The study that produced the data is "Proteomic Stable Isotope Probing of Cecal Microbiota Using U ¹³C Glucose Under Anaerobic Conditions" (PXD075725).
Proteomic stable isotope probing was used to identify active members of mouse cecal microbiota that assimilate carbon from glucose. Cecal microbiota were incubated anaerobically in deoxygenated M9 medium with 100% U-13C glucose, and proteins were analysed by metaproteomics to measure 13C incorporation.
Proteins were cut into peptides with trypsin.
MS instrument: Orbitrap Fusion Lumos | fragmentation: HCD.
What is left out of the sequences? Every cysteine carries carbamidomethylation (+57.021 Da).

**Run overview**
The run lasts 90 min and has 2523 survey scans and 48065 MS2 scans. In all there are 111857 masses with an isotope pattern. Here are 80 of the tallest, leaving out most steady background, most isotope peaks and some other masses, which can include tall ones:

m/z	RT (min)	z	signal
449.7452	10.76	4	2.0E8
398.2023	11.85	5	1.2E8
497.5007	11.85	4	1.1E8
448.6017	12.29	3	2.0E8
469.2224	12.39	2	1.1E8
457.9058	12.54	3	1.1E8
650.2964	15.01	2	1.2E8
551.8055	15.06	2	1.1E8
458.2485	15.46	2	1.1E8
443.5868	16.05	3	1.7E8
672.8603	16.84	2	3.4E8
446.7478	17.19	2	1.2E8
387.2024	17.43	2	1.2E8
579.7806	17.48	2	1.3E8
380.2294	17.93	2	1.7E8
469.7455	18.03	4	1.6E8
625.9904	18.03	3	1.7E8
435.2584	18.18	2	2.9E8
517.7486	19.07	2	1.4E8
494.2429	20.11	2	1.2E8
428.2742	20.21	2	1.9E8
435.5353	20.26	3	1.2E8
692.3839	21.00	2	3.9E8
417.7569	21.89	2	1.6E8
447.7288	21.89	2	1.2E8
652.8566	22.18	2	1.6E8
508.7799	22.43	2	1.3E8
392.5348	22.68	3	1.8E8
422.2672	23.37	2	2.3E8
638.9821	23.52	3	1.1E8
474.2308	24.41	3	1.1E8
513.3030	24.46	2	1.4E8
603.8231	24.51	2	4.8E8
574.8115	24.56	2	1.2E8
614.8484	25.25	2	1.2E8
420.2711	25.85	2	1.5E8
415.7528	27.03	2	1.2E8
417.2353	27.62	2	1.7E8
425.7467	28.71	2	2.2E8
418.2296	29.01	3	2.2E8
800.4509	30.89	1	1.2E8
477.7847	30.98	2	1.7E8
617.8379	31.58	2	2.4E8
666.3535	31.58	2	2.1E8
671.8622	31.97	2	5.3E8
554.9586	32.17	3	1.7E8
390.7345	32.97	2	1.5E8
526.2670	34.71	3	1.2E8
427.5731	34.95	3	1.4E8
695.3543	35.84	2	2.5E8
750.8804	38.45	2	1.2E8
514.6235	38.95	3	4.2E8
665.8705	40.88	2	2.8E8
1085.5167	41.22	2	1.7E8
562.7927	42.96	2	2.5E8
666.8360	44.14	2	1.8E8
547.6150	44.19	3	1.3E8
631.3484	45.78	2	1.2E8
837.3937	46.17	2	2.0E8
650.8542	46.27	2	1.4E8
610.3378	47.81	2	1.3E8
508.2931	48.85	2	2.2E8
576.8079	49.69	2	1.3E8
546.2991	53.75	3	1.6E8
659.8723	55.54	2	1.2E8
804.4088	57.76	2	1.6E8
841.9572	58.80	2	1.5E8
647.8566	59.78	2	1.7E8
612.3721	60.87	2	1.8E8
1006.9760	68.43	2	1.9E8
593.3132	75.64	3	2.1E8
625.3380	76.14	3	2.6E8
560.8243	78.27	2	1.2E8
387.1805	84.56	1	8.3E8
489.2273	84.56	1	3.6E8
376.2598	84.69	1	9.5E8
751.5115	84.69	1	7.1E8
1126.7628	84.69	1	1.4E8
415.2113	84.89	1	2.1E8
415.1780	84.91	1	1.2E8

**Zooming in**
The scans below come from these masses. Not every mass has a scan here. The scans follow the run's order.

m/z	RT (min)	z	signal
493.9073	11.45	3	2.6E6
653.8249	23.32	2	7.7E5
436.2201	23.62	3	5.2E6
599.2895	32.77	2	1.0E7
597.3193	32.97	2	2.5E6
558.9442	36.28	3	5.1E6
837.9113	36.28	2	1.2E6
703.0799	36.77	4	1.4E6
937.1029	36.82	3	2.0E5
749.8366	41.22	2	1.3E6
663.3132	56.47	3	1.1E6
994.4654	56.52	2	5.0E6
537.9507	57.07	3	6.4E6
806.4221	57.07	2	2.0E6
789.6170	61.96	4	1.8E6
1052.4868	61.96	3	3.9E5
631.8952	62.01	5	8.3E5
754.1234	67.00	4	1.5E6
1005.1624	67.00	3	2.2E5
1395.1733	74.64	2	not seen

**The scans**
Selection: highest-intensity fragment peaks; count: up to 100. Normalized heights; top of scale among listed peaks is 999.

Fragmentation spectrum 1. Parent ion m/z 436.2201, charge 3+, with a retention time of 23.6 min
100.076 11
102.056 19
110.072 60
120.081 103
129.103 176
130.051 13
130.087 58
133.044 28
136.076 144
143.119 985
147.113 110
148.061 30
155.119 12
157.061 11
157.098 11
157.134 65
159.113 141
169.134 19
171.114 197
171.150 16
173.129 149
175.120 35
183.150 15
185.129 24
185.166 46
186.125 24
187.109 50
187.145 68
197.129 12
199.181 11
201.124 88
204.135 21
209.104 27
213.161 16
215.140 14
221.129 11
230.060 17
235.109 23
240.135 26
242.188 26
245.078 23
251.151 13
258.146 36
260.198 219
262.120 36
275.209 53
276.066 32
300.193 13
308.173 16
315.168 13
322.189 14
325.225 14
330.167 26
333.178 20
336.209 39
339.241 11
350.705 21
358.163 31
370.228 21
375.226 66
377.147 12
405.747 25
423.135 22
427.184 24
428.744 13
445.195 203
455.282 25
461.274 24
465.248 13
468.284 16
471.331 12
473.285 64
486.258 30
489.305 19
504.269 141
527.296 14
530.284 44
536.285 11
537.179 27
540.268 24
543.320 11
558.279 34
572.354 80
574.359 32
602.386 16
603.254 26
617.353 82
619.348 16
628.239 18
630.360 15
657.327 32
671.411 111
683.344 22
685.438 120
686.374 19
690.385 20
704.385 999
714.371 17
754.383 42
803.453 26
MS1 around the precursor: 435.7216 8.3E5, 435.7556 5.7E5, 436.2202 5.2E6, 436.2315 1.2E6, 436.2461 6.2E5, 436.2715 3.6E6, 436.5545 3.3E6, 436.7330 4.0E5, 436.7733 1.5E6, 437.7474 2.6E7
Best candidate: CDFNVPLKEGK (0.90)
Fragment assignments:
102.06 immonium E
120.08 immonium F
129.10 y1-H2O
130.09 y1-NH3
133.04 a1
147.11 y1
186.13 y2-H2O
187.11 y2-NH3
204.14 y2
276.07 b2
315.17 y3-H2O
333.18 y3
336.21 y6++
423.14 b3
461.27 y4
537.18 b4
574.36 y5
671.41 y6

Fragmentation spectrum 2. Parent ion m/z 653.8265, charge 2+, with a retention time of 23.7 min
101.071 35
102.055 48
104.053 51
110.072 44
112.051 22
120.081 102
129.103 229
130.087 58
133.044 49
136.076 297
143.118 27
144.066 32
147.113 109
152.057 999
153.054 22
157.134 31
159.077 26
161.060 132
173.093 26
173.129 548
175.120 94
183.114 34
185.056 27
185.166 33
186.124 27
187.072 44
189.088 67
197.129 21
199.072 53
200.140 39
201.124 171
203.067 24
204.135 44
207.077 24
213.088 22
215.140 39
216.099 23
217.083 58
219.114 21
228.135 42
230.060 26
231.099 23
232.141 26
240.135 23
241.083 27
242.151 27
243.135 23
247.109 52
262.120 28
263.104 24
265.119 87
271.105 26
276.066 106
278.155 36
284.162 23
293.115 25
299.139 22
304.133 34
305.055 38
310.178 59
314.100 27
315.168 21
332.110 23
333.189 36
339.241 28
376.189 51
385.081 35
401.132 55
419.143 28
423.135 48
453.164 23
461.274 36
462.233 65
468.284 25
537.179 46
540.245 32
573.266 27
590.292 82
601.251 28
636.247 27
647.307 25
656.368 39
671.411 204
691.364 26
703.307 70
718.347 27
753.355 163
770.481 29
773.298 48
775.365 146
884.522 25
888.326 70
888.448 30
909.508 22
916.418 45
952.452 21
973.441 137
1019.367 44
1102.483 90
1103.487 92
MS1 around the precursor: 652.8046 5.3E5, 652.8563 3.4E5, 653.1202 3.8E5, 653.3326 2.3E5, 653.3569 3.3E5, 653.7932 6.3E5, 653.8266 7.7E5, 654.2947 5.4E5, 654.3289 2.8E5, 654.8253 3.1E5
The same neutral mass as scan 1, at another charge and at about the same time. Shared peaks include that scan's b2, b3, b4, y1, y2, y4 and y6.
Best candidate: CDFNVPLKEGK (0.90)
Fragment assignments:
102.06 immonium E
120.08 immonium F
129.10 y1-H2O
130.09 y1-NH3
133.04 a1
147.11 y1
186.12 y2-H2O
204.14 y2
276.07 b2
315.17 y3-H2O
423.14 b3
461.27 y4
537.18 b4
636.25 b5
671.41 y6
770.48 y7
884.52 y8

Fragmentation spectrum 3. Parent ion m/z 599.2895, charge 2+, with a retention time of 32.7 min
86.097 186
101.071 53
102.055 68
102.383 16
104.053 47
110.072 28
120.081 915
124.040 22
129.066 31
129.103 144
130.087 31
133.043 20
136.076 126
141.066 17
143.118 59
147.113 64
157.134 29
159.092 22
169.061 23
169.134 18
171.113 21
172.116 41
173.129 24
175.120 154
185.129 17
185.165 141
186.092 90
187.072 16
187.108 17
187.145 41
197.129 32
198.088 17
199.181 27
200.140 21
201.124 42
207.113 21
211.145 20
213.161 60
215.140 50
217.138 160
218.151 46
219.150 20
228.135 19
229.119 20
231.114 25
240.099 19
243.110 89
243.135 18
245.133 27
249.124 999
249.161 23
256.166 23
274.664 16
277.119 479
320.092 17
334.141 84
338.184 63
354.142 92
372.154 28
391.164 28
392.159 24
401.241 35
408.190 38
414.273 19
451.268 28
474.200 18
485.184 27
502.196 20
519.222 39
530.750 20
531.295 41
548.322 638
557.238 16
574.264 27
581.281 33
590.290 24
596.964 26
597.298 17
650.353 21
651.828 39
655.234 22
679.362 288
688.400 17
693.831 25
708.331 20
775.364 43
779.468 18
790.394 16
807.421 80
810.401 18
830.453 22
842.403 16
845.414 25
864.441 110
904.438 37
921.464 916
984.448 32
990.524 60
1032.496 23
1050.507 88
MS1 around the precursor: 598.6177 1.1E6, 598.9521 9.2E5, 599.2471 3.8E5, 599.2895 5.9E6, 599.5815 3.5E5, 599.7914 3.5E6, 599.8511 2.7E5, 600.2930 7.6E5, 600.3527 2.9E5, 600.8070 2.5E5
Best candidate: FEGGQMPLYR (0.99)
Fragment assignments:
86.10 immonium L/I
101.07 immonium Q
102.06 immonium E
104.05 immonium M
120.08 immonium F
136.08 immonium Y
169.06 internal EG-H2O
175.12 y1
187.07 internal EG
211.15 internal PL
243.11 internal GGQ
249.12 a2
277.12 b2
334.14 b3
338.18 y2
372.15 internal EGGQ
391.16 b4
451.27 y3
502.20 b5-NH3
519.22 b5
531.30 y4-NH3
548.32 y4
590.29 p-H2O++
679.36 y5
790.39 y6-NH3
807.42 y6
864.44 y7
904.44 y8-NH3
921.46 y8
1032.50 y9-H2O
1050.51 y9

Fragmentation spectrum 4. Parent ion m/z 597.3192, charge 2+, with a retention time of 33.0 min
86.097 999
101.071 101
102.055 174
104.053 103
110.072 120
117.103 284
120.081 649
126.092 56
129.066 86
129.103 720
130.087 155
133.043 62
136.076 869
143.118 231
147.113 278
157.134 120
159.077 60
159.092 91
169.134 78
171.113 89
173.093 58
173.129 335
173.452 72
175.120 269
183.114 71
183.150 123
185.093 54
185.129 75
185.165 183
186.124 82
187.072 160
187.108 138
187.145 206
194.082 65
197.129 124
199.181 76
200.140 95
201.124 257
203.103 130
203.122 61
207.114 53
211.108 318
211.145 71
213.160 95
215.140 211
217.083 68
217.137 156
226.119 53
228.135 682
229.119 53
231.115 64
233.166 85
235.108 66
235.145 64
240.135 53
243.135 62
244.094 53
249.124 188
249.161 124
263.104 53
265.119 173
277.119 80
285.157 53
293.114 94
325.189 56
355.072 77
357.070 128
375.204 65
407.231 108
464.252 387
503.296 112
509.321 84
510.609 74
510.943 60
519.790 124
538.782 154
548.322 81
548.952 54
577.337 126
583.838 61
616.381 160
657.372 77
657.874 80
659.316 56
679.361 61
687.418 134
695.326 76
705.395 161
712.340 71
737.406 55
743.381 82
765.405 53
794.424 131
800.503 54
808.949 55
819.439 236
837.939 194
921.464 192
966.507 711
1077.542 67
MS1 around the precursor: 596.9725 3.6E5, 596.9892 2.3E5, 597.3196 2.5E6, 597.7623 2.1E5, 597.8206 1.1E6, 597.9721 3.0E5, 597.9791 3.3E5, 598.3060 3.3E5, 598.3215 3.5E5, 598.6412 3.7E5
Best candidate: VQFNGAIGPYK (0.99)
Fragment assignments:
86.10 immonium L/I
101.07 immonium Q
120.08 immonium F
129.10 y1-H2O
130.09 y1-NH3
136.08 immonium Y
147.11 y1
200.14 a2
211.11 b2-NH3
228.14 b2
375.20 b3
407.23 y3
464.25 y4
577.34 y5
705.40 y7
819.44 y8
966.51 y9
1077.54 y10-NH3

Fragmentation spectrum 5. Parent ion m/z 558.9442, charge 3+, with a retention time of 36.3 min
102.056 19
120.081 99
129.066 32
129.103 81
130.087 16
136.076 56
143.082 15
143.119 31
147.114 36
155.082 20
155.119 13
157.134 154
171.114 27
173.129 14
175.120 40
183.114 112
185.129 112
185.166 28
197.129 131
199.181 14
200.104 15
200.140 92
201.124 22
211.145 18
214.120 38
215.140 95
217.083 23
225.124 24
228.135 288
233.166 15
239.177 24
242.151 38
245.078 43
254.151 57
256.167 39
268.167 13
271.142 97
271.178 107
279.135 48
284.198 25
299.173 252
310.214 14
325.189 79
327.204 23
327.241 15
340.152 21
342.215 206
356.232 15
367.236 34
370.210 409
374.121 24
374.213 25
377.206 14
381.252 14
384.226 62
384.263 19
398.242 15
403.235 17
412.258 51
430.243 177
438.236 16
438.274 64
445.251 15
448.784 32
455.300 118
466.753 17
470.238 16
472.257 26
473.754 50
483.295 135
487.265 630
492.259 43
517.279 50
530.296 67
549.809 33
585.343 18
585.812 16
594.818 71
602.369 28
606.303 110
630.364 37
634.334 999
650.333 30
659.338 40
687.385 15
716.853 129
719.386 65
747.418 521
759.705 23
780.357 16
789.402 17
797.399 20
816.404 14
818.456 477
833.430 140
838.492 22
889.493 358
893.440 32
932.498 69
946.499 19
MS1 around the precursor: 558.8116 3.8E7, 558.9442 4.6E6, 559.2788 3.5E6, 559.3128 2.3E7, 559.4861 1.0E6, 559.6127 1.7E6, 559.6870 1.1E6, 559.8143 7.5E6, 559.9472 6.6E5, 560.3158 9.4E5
Best candidate: EIDEELANLRDTEK (0.90)
Fragment assignments:
102.06 a1
129.10 y1-H2O
130.09 y1-NH3
147.11 y1
215.14 a2
225.12 b2-H2O
340.15 b3-H2O
377.21 y3
438.24 y7++
473.75 y8++
530.30 y9++
585.81 y10-H2O++
594.82 y10++
650.33 y11-H2O++
659.34 y11++
716.85 y12++
946.50 y8
Further peaks fit a co-eluting peptide: AGVAAIFGPGTR [z=2] - b2 129.07, y1 175.12, b3 228.14, b4 299.17, b5 370.21, y4 430.24, b6 483.30, y5 487.27, b7 630.36, y6 634.33, b8 687.39, y7 747.42, y8 818.46, y9 889.49

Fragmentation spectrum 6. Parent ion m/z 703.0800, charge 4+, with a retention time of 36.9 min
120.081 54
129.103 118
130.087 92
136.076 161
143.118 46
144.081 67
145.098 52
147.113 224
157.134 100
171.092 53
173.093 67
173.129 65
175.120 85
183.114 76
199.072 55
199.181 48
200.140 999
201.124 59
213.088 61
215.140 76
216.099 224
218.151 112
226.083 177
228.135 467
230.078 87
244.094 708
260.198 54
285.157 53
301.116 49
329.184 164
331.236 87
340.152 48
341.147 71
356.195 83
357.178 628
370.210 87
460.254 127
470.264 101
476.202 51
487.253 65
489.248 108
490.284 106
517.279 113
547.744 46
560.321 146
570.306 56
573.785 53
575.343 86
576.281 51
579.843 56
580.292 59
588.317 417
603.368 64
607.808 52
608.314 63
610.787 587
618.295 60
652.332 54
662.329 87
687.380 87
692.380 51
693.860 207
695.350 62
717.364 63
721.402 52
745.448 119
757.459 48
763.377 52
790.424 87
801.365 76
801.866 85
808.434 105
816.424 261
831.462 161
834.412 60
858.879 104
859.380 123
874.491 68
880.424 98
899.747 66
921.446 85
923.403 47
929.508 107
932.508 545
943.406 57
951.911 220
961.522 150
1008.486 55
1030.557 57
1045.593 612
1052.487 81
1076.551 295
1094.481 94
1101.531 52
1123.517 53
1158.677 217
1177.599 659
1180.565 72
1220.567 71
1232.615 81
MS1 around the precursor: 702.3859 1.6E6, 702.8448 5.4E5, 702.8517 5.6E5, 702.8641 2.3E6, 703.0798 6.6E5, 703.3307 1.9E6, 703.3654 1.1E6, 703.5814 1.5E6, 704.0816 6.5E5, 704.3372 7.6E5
Best candidate: IGATHAGISVGEDGASHQCNEDIALMR (0.90)
Fragment assignments:
143.12 a2
175.12 y1
490.28 y4
603.37 y5
608.31 b7
721.40 b8
790.42 b9-H2O
801.37 y14++
801.87 y14++ isotope
808.43 b9
858.88 y15++
859.38 y15++ isotope
923.40 y16++
943.41 y17-NH3++
951.91 y17++
Further peaks fit a co-eluting peptide: NLTDSEAETIIAK [z=2] - y1 147.11, y2 218.15, b2 228.14, b3 329.18, y3 331.24, y7 745.45, y8 874.49, y9 961.52, y10 1076.55, y11 1177.60

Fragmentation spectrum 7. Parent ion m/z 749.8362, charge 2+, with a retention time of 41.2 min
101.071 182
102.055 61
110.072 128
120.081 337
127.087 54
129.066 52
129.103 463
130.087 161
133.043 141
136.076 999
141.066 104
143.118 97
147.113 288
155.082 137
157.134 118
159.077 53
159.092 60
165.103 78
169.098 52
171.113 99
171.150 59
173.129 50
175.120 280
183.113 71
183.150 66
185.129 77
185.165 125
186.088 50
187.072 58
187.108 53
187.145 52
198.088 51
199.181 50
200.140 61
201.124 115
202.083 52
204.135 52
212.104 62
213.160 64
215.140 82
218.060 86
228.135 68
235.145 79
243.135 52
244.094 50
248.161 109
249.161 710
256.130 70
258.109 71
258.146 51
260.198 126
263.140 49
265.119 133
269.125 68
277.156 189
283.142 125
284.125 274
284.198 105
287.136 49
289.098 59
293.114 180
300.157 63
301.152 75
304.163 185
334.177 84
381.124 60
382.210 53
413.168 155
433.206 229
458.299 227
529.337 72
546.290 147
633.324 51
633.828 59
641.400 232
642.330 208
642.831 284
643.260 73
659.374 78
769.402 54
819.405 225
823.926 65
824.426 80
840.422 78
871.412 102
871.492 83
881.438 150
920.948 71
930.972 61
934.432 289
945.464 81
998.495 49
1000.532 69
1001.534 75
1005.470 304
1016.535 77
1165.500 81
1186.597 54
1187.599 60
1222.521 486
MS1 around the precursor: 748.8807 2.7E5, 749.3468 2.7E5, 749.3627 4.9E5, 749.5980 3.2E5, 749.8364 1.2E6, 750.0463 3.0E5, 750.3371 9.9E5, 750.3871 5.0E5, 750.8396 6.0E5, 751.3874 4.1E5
Best candidate: LYGCADCLIEER (0.99)
Fragment assignments:
102.06 immonium E
133.04 immonium C(cam)
136.08 immonium Y
175.12 y1
249.16 a2
277.16 b2
287.14 y2-NH3
289.10 internal GCA
304.16 y2
334.18 b3
381.12 internal YGC
433.21 y3
546.29 y4
659.37 y5
819.41 y6
934.43 y7
1005.47 y8
1165.50 y9
1222.52 y10

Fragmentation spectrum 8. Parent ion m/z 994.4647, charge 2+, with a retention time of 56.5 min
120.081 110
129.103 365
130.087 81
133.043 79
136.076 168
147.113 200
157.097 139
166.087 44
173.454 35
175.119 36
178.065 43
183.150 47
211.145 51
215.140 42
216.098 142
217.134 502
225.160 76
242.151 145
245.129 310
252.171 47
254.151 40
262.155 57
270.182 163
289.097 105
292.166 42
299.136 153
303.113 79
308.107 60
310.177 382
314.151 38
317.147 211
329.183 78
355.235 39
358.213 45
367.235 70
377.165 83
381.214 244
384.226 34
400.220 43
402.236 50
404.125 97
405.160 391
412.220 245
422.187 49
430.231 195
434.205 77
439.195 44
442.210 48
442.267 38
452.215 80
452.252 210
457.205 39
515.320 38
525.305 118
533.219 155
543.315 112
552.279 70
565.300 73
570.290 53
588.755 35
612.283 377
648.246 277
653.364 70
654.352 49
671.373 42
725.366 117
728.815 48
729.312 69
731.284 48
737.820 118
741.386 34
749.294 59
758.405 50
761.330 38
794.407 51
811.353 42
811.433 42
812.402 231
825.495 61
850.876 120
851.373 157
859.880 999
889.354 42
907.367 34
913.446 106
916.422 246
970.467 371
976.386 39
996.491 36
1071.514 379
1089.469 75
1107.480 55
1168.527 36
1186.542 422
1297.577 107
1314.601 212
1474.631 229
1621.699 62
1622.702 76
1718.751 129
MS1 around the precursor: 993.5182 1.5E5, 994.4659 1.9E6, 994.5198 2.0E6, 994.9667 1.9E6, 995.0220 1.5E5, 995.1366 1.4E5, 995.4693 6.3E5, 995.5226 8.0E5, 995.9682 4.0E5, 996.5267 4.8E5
Best candidate: GVLPFCQDTGTSICAAYK (0.99)
Fragment assignments:
120.08 immonium F
129.10 a2
130.09 y1-NH3
133.04 immonium C(cam)
136.08 immonium Y
147.11 y1
157.10 b2
183.15 internal LP-CO
211.15 internal LP
217.13 internal PF-CO
245.13 internal PF
252.17 b3-H2O
270.18 b3
289.10 internal CQ
292.17 y2-H2O
303.11 internal CAA
308.11 internal FC
310.18 y2
358.21 internal LPF
367.24 b4
381.21 y3
404.13 internal CQD
405.16 internal PFC
452.25 y4
533.22 internal PFCQ
612.28 y5
648.25 internal PFCQD
725.37 y6
728.82 y13-H2O++
729.31 y13-NH3++
737.82 y13++
749.29 internal PFCQDT
811.35 y14++
812.40 y7
850.88 y15-H2O++
851.37 y15-NH3++
859.88 y15++
913.45 y8
916.42 y16++
970.47 y9
1071.51 y10
1168.53 y11-H2O
1186.54 y11
1297.58 y12-NH3
1314.60 y12
1474.63 y13
1621.70 y14
1622.70 y14 isotope
1718.75 y15

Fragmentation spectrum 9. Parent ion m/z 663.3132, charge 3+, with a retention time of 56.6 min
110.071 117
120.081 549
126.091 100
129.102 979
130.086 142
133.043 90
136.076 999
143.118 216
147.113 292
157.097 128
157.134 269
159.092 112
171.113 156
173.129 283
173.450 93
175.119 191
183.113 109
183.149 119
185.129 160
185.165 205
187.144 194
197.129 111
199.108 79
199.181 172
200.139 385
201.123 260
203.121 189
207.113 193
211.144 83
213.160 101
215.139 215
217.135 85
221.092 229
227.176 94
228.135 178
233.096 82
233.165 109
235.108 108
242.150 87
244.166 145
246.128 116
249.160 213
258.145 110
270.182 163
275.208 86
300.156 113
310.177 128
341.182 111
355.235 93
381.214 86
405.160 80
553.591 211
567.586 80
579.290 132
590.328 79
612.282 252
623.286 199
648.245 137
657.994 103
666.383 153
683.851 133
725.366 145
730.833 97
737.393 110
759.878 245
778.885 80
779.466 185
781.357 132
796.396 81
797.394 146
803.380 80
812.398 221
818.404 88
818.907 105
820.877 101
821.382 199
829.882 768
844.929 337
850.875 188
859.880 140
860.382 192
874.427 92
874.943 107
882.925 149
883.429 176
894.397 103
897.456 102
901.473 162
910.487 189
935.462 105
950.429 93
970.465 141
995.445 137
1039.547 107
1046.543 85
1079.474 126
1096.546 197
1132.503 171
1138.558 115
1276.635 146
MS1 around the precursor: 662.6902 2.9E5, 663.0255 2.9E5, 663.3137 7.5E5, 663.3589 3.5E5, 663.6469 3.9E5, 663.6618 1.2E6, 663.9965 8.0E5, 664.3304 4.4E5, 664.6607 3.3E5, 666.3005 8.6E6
Same neutral mass as scan 8, in a different charge state and at about the same time. Shared peaks include that scan's y1, y2, y3, y5, y6, y7, y9 and y15++.
Best candidate: GVLPFCQDTGTSICAAYK (0.99)
Fragment assignments:
120.08 immonium F
129.10 a2
130.09 y1-NH3
133.04 immonium C(cam)
136.08 immonium Y
147.11 y1
157.10 b2
270.18 b3
310.18 y2
381.21 y3
405.16 internal PFC
612.28 y5
648.25 internal PFCQD
725.37 y6
812.40 y7
850.88 y15-H2O++
859.88 y15++
860.38 y15++ isotope
970.47 y9

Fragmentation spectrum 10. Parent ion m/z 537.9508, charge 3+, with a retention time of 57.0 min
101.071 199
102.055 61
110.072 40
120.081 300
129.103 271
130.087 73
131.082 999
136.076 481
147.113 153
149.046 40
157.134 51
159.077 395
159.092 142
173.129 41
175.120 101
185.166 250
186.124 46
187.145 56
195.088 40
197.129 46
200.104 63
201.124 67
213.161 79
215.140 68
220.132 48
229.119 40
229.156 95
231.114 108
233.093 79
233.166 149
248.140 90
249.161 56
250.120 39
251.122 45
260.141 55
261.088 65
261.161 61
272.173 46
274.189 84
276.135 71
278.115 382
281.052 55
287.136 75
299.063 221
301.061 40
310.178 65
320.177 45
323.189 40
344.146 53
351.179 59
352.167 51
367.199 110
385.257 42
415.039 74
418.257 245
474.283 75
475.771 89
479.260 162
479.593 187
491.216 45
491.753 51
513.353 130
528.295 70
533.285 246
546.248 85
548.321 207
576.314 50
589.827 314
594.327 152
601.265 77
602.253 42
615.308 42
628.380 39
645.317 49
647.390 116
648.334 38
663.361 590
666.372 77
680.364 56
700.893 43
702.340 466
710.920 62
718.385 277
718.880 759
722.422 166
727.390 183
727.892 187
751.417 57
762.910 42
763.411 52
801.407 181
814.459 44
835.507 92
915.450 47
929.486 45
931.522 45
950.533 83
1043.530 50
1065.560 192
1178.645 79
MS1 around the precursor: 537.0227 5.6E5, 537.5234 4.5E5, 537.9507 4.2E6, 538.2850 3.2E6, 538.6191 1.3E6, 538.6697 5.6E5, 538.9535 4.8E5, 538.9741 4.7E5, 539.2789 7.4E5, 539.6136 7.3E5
Best candidate: SAQFLDDIKNLGYK (0.99)
Fragment assignments:
101.07 immonium Q
120.08 immonium F
129.10 y1-H2O
130.09 y1-NH3
131.08 a2
136.08 immonium Y
147.11 y1
159.08 b2
200.10 internal AQ
201.12 internal LD-CO
229.12 internal LD
233.17 internal FL-CO
248.14 internal QF-CO
261.16 internal FL
276.14 internal QF
287.14 b3
310.18 y2
344.15 internal LDD
367.20 y3
418.26 y7++
475.77 y8++
491.22 internal FLDD
533.29 y9++
589.83 y10++
594.33 y5
663.36 y11++
718.39 y12-H2O++
718.88 y12-NH3++
722.42 y6
727.39 y12++
727.89 y12++ isotope
762.91 y13++
763.41 y13++ isotope
835.51 y7
950.53 y8
1065.56 y9
1178.65 y10

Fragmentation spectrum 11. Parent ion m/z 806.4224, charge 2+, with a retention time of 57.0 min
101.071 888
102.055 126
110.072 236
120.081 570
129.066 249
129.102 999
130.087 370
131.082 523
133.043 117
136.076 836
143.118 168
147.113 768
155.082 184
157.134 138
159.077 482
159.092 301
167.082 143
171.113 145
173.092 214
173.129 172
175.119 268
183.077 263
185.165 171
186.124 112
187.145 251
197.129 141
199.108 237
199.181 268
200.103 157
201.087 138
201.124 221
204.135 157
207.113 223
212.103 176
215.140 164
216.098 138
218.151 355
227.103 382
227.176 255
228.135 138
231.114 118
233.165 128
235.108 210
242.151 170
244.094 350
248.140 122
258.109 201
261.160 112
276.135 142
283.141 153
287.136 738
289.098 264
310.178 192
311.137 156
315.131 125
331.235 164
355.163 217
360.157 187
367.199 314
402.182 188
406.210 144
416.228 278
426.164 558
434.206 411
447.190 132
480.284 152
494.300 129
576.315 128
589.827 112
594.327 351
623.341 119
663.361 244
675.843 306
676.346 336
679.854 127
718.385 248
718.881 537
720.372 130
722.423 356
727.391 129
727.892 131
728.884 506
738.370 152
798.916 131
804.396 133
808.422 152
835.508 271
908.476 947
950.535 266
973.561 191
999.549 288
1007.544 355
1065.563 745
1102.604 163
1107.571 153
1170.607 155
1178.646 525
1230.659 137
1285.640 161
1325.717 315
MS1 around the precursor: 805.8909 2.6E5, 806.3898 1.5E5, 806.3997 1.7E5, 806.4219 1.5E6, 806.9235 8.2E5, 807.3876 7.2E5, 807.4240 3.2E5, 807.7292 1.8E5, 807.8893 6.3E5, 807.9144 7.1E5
The same neutral mass as scan 10, at another charge and at about the same time. Recurring here: scan 10's y6, y7, y8, y9, y10, y10++, y11++ and y12++.
Best candidate: SAQFLDDIKNLGYK (0.99)
Fragment assignments:
101.07 immonium Q
120.08 immonium F
129.10 y1-H2O
130.09 y1-NH3
131.08 a2
136.08 immonium Y
147.11 y1
159.08 b2
287.14 b3
310.18 y2
367.20 y3
406.21 a4
434.21 b4
480.28 y4
589.83 y10++
594.33 y5
663.36 y11++
718.39 y12-H2O++
718.88 y12-NH3++
722.42 y6
727.39 y12++
727.89 y12++ isotope
835.51 y7
950.54 y8
1065.56 y9
1178.65 y10
1285.64 b12-NH3
1325.72 y11

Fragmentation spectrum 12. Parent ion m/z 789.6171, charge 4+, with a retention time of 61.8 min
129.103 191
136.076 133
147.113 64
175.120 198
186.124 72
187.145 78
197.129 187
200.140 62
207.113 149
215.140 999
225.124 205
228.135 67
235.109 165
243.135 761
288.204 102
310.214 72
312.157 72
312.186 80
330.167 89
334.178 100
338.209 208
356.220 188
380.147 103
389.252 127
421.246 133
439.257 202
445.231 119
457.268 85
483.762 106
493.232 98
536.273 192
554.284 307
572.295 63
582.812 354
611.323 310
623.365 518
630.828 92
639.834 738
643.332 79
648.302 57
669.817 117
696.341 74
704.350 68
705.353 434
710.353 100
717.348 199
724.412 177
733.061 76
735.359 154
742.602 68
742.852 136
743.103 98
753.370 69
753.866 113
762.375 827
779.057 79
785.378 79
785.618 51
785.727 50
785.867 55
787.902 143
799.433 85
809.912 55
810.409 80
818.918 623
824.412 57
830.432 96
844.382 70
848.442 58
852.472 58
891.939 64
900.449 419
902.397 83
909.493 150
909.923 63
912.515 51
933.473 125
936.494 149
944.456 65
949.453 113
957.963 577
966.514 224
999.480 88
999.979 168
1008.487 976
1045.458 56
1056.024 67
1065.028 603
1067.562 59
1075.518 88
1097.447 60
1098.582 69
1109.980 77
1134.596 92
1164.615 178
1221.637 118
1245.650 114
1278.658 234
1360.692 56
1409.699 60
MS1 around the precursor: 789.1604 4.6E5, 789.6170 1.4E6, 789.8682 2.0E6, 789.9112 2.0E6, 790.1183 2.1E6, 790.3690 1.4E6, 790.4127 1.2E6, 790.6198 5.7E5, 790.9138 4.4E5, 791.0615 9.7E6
Best candidate: TSHEIQKIETWDYADLKEMCNMDAVK (0.90)
Fragment assignments:
129.10 y1-H2O
136.08 immonium Y
147.11 y1
330.17 y6-H2O++
669.82 y11++
742.60 y24++++
742.85 y24++++ isotope
743.10 y24++++ 2nd isotope
844.38 y14++
1045.46 y17++
1097.45 y9
1109.98 y18++

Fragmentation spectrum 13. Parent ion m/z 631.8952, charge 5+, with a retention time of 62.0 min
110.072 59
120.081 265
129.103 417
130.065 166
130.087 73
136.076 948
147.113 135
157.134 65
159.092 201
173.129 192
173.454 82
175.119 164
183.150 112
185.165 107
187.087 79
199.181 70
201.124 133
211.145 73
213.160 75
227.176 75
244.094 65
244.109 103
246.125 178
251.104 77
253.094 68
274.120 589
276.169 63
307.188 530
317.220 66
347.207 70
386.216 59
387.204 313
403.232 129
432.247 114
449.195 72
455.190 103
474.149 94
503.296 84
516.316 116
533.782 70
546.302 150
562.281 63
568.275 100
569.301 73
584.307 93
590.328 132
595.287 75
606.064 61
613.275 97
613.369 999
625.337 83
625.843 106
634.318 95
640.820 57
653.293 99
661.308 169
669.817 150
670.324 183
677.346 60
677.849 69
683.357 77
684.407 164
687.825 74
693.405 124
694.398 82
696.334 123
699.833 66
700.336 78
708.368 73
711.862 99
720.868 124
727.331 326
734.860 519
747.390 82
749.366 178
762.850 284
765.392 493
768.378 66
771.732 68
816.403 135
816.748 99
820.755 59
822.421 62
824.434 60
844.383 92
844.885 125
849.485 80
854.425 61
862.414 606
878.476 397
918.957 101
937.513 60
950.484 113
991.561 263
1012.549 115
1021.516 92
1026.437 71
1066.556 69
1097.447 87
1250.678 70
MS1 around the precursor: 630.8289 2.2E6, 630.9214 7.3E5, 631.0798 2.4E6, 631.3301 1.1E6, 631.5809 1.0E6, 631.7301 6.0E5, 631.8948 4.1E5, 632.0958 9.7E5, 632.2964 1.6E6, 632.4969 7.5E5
The same neutral mass as scan 12, in a different charge state and at about the same time. The peaks in common include that scan's y1, y9, y11++ and y14++.
Best candidate: TSHEIQKIETWDYADLKEMCNMDAVK (0.99)
Fragment assignments:
110.07 immonium H
129.10 y1-H2O
130.09 y1-NH3
136.08 immonium Y
147.11 y1
159.09 immonium W
317.22 y3
432.25 y4
455.19 b4
533.78 b9++
568.28 b5
584.31 b10++
613.28 y10++
661.31 y11-NH3++
669.82 y11++
670.32 y11++ isotope
677.35 b11++
677.85 b11++ isotope
696.33 b6
727.33 y12++
734.86 b12++
762.85 y13++
824.43 b7
844.38 y14++
844.89 y14++ isotope
937.51 b8
1066.56 b9
1097.45 y9

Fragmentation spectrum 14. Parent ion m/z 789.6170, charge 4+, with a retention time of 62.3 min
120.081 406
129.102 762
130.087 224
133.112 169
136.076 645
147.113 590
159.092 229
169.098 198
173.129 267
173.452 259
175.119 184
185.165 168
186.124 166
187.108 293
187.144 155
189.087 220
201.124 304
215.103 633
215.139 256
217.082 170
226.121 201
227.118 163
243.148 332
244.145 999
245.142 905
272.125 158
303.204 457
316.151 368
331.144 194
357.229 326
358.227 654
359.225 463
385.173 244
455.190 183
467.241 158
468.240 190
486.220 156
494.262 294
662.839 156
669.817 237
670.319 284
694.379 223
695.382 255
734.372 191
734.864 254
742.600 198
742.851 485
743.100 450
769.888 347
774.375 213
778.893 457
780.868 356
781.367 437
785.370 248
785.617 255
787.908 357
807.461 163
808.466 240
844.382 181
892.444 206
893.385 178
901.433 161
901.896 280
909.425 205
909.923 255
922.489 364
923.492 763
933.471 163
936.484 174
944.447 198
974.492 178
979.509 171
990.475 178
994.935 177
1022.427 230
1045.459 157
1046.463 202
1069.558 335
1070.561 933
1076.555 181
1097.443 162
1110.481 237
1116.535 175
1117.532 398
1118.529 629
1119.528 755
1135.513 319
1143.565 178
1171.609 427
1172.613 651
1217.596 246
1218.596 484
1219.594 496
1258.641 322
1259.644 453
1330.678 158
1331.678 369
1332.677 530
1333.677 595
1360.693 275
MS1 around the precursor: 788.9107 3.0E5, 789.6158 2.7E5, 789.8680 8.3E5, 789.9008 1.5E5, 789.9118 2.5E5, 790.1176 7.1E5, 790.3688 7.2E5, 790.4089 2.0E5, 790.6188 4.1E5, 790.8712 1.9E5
Same precursor as scan 12. Recurring here: that scan's y1, y9, y11++, y14++, y17++ and y24++++.
Best candidate: TSHEIQKIETWDYADLKEMCNMDAVK (0.90)
Fragment assignments:
129.10 y1-H2O
130.09 y1-NH3
136.08 immonium Y
147.11 y1
159.09 immonium W
189.09 b2
455.19 b4
669.82 y11++
670.32 y11++ isotope
734.86 b12++
742.60 y24++++
742.85 y24++++ isotope
743.10 y24++++ 2nd isotope
785.37 p-NH3++++
785.62 p-NH3++++ isotope
844.38 y14++
893.39 y15-NH3++
901.90 y15++
909.43 b15++
909.92 b15++ isotope
994.94 y16++
1045.46 y17++
1097.44 y9

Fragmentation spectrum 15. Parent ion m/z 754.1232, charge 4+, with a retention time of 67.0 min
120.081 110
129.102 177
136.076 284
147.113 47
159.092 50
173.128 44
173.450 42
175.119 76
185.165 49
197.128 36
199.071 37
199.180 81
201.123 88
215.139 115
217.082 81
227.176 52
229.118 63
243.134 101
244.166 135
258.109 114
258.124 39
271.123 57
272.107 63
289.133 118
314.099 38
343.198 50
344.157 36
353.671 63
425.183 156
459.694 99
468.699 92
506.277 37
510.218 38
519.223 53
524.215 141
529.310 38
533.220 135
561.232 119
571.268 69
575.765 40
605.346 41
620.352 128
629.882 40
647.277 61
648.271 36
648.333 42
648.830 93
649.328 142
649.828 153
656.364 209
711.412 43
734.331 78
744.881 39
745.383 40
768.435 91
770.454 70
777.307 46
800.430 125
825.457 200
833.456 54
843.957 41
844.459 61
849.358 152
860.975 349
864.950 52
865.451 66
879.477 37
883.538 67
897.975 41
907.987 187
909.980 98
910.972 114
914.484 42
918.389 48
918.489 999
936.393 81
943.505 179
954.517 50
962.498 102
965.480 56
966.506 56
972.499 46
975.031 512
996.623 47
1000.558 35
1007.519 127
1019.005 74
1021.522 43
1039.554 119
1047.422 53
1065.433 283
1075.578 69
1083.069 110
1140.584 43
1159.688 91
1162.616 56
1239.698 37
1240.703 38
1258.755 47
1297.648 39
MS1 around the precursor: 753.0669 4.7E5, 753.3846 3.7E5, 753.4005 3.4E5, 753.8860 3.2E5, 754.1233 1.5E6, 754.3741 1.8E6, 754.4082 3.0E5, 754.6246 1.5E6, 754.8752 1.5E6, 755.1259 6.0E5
Best candidate: CKPAGGYDSEIDANNYVYIILQREPK (0.99)
Fragment assignments:
129.10 y1-H2O
136.08 immonium Y
147.11 y1
199.07 internal SE-H2O
199.18 internal II-CO
215.14 internal EI-CO
217.08 internal SE
227.18 internal II
229.12 b4++
243.13 internal EI
244.17 y2
271.12 b2-H2O
272.11 b2-NH3
289.13 b2
425.18 b8++
459.69 b9-H2O++
468.70 b9++
524.22 b10-H2O++
529.31 y4
533.22 b10++
561.23 internal PAGGYD
571.27 b6
629.88 y10++
647.28 b12++
711.41 y11++
734.33 b7
768.44 y12++
770.45 y6
825.46 y13++
849.36 b8
860.98 y14++
883.54 y7
909.98 y15-NH3++
918.49 y15++
936.39 b9
975.03 y16++
996.62 y8
1039.55 y17++
1047.42 b10-H2O
1065.43 b10
1083.07 y18++
1140.58 y19++
1159.69 y9
1258.76 y10
Further peaks fit a co-eluting peptide: AGNTSLEEVVM[Oxidation]ALR [z=2] - y1 175.12, b4 344.16, y4 506.28, y5 605.35, y7 833.46, y8 962.50, y9 1075.58, y10 1162.62

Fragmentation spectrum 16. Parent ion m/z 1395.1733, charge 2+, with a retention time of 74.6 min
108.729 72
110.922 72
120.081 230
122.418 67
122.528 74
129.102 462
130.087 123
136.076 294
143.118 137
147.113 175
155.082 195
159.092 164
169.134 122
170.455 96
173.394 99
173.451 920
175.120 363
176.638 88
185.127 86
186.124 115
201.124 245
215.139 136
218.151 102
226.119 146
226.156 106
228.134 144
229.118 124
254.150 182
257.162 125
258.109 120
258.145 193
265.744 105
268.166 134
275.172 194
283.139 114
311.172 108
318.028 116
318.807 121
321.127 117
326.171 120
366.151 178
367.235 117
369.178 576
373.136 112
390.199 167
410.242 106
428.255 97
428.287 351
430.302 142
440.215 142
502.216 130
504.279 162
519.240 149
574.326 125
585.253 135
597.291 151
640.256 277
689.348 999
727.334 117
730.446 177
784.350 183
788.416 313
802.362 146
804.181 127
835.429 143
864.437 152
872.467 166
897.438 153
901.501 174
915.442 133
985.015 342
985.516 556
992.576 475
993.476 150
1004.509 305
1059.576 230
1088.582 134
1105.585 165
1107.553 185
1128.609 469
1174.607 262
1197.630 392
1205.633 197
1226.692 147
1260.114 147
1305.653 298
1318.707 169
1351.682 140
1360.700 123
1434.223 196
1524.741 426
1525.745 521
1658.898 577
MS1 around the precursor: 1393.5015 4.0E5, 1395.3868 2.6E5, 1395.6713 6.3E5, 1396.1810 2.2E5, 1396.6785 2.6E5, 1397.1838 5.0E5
Best candidate: TVTDGEAAGIVNGNWMNGTLVGIEDQK (0.90)
Fragment assignments:
129.10 y1-H2O
130.09 y1-NH3
147.11 y1
159.09 immonium W
201.12 b2
257.16 y2-H2O
258.11 internal GEA
258.15 y2-NH3
275.17 y2
373.14 internal EDQ
390.20 y3
502.22 y4-NH3
519.24 y4
585.25 b6-H2O
689.35 y6
727.33 b8-H2O
784.35 b9-H2O
788.42 y7
802.36 b9
897.44 b10-H2O
901.50 y8
915.44 b10
985.52 y9-NH3
1059.58 y10

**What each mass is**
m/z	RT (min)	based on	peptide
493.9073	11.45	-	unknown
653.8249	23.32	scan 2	CDFNVPLKEGK
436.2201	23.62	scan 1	CDFNVPLKEGK
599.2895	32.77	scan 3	FEGGQMPLYR
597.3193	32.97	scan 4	VQFNGAIGPYK
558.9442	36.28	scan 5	EIDEELANLRDTEK
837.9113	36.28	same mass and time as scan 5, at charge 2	EIDEELANLRDTEK
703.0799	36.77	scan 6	IGATHAGISVGEDGASHQCNEDIALMR
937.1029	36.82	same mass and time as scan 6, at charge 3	IGATHAGISVGEDGASHQCNEDIALMR
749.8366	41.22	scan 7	LYGCADCLIEER
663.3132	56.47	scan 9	GVLPFCQDTGTSICAAYK
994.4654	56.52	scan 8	GVLPFCQDTGTSICAAYK
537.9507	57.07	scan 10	SAQFLDDIKNLGYK
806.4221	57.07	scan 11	SAQFLDDIKNLGYK
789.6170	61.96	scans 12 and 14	TSHEIQKIETWDYADLKEMCNMDAVK
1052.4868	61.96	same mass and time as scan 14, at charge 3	TSHEIQKIETWDYADLKEMCNMDAVK
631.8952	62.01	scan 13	TSHEIQKIETWDYADLKEMCNMDAVK
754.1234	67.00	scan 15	CKPAGGYDSEIDANNYVYIILQREPK
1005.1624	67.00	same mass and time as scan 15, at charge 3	CKPAGGYDSEIDANNYVYIILQREPK
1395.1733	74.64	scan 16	TVTDGEAAGIVNGNWMNGTLVGIEDQK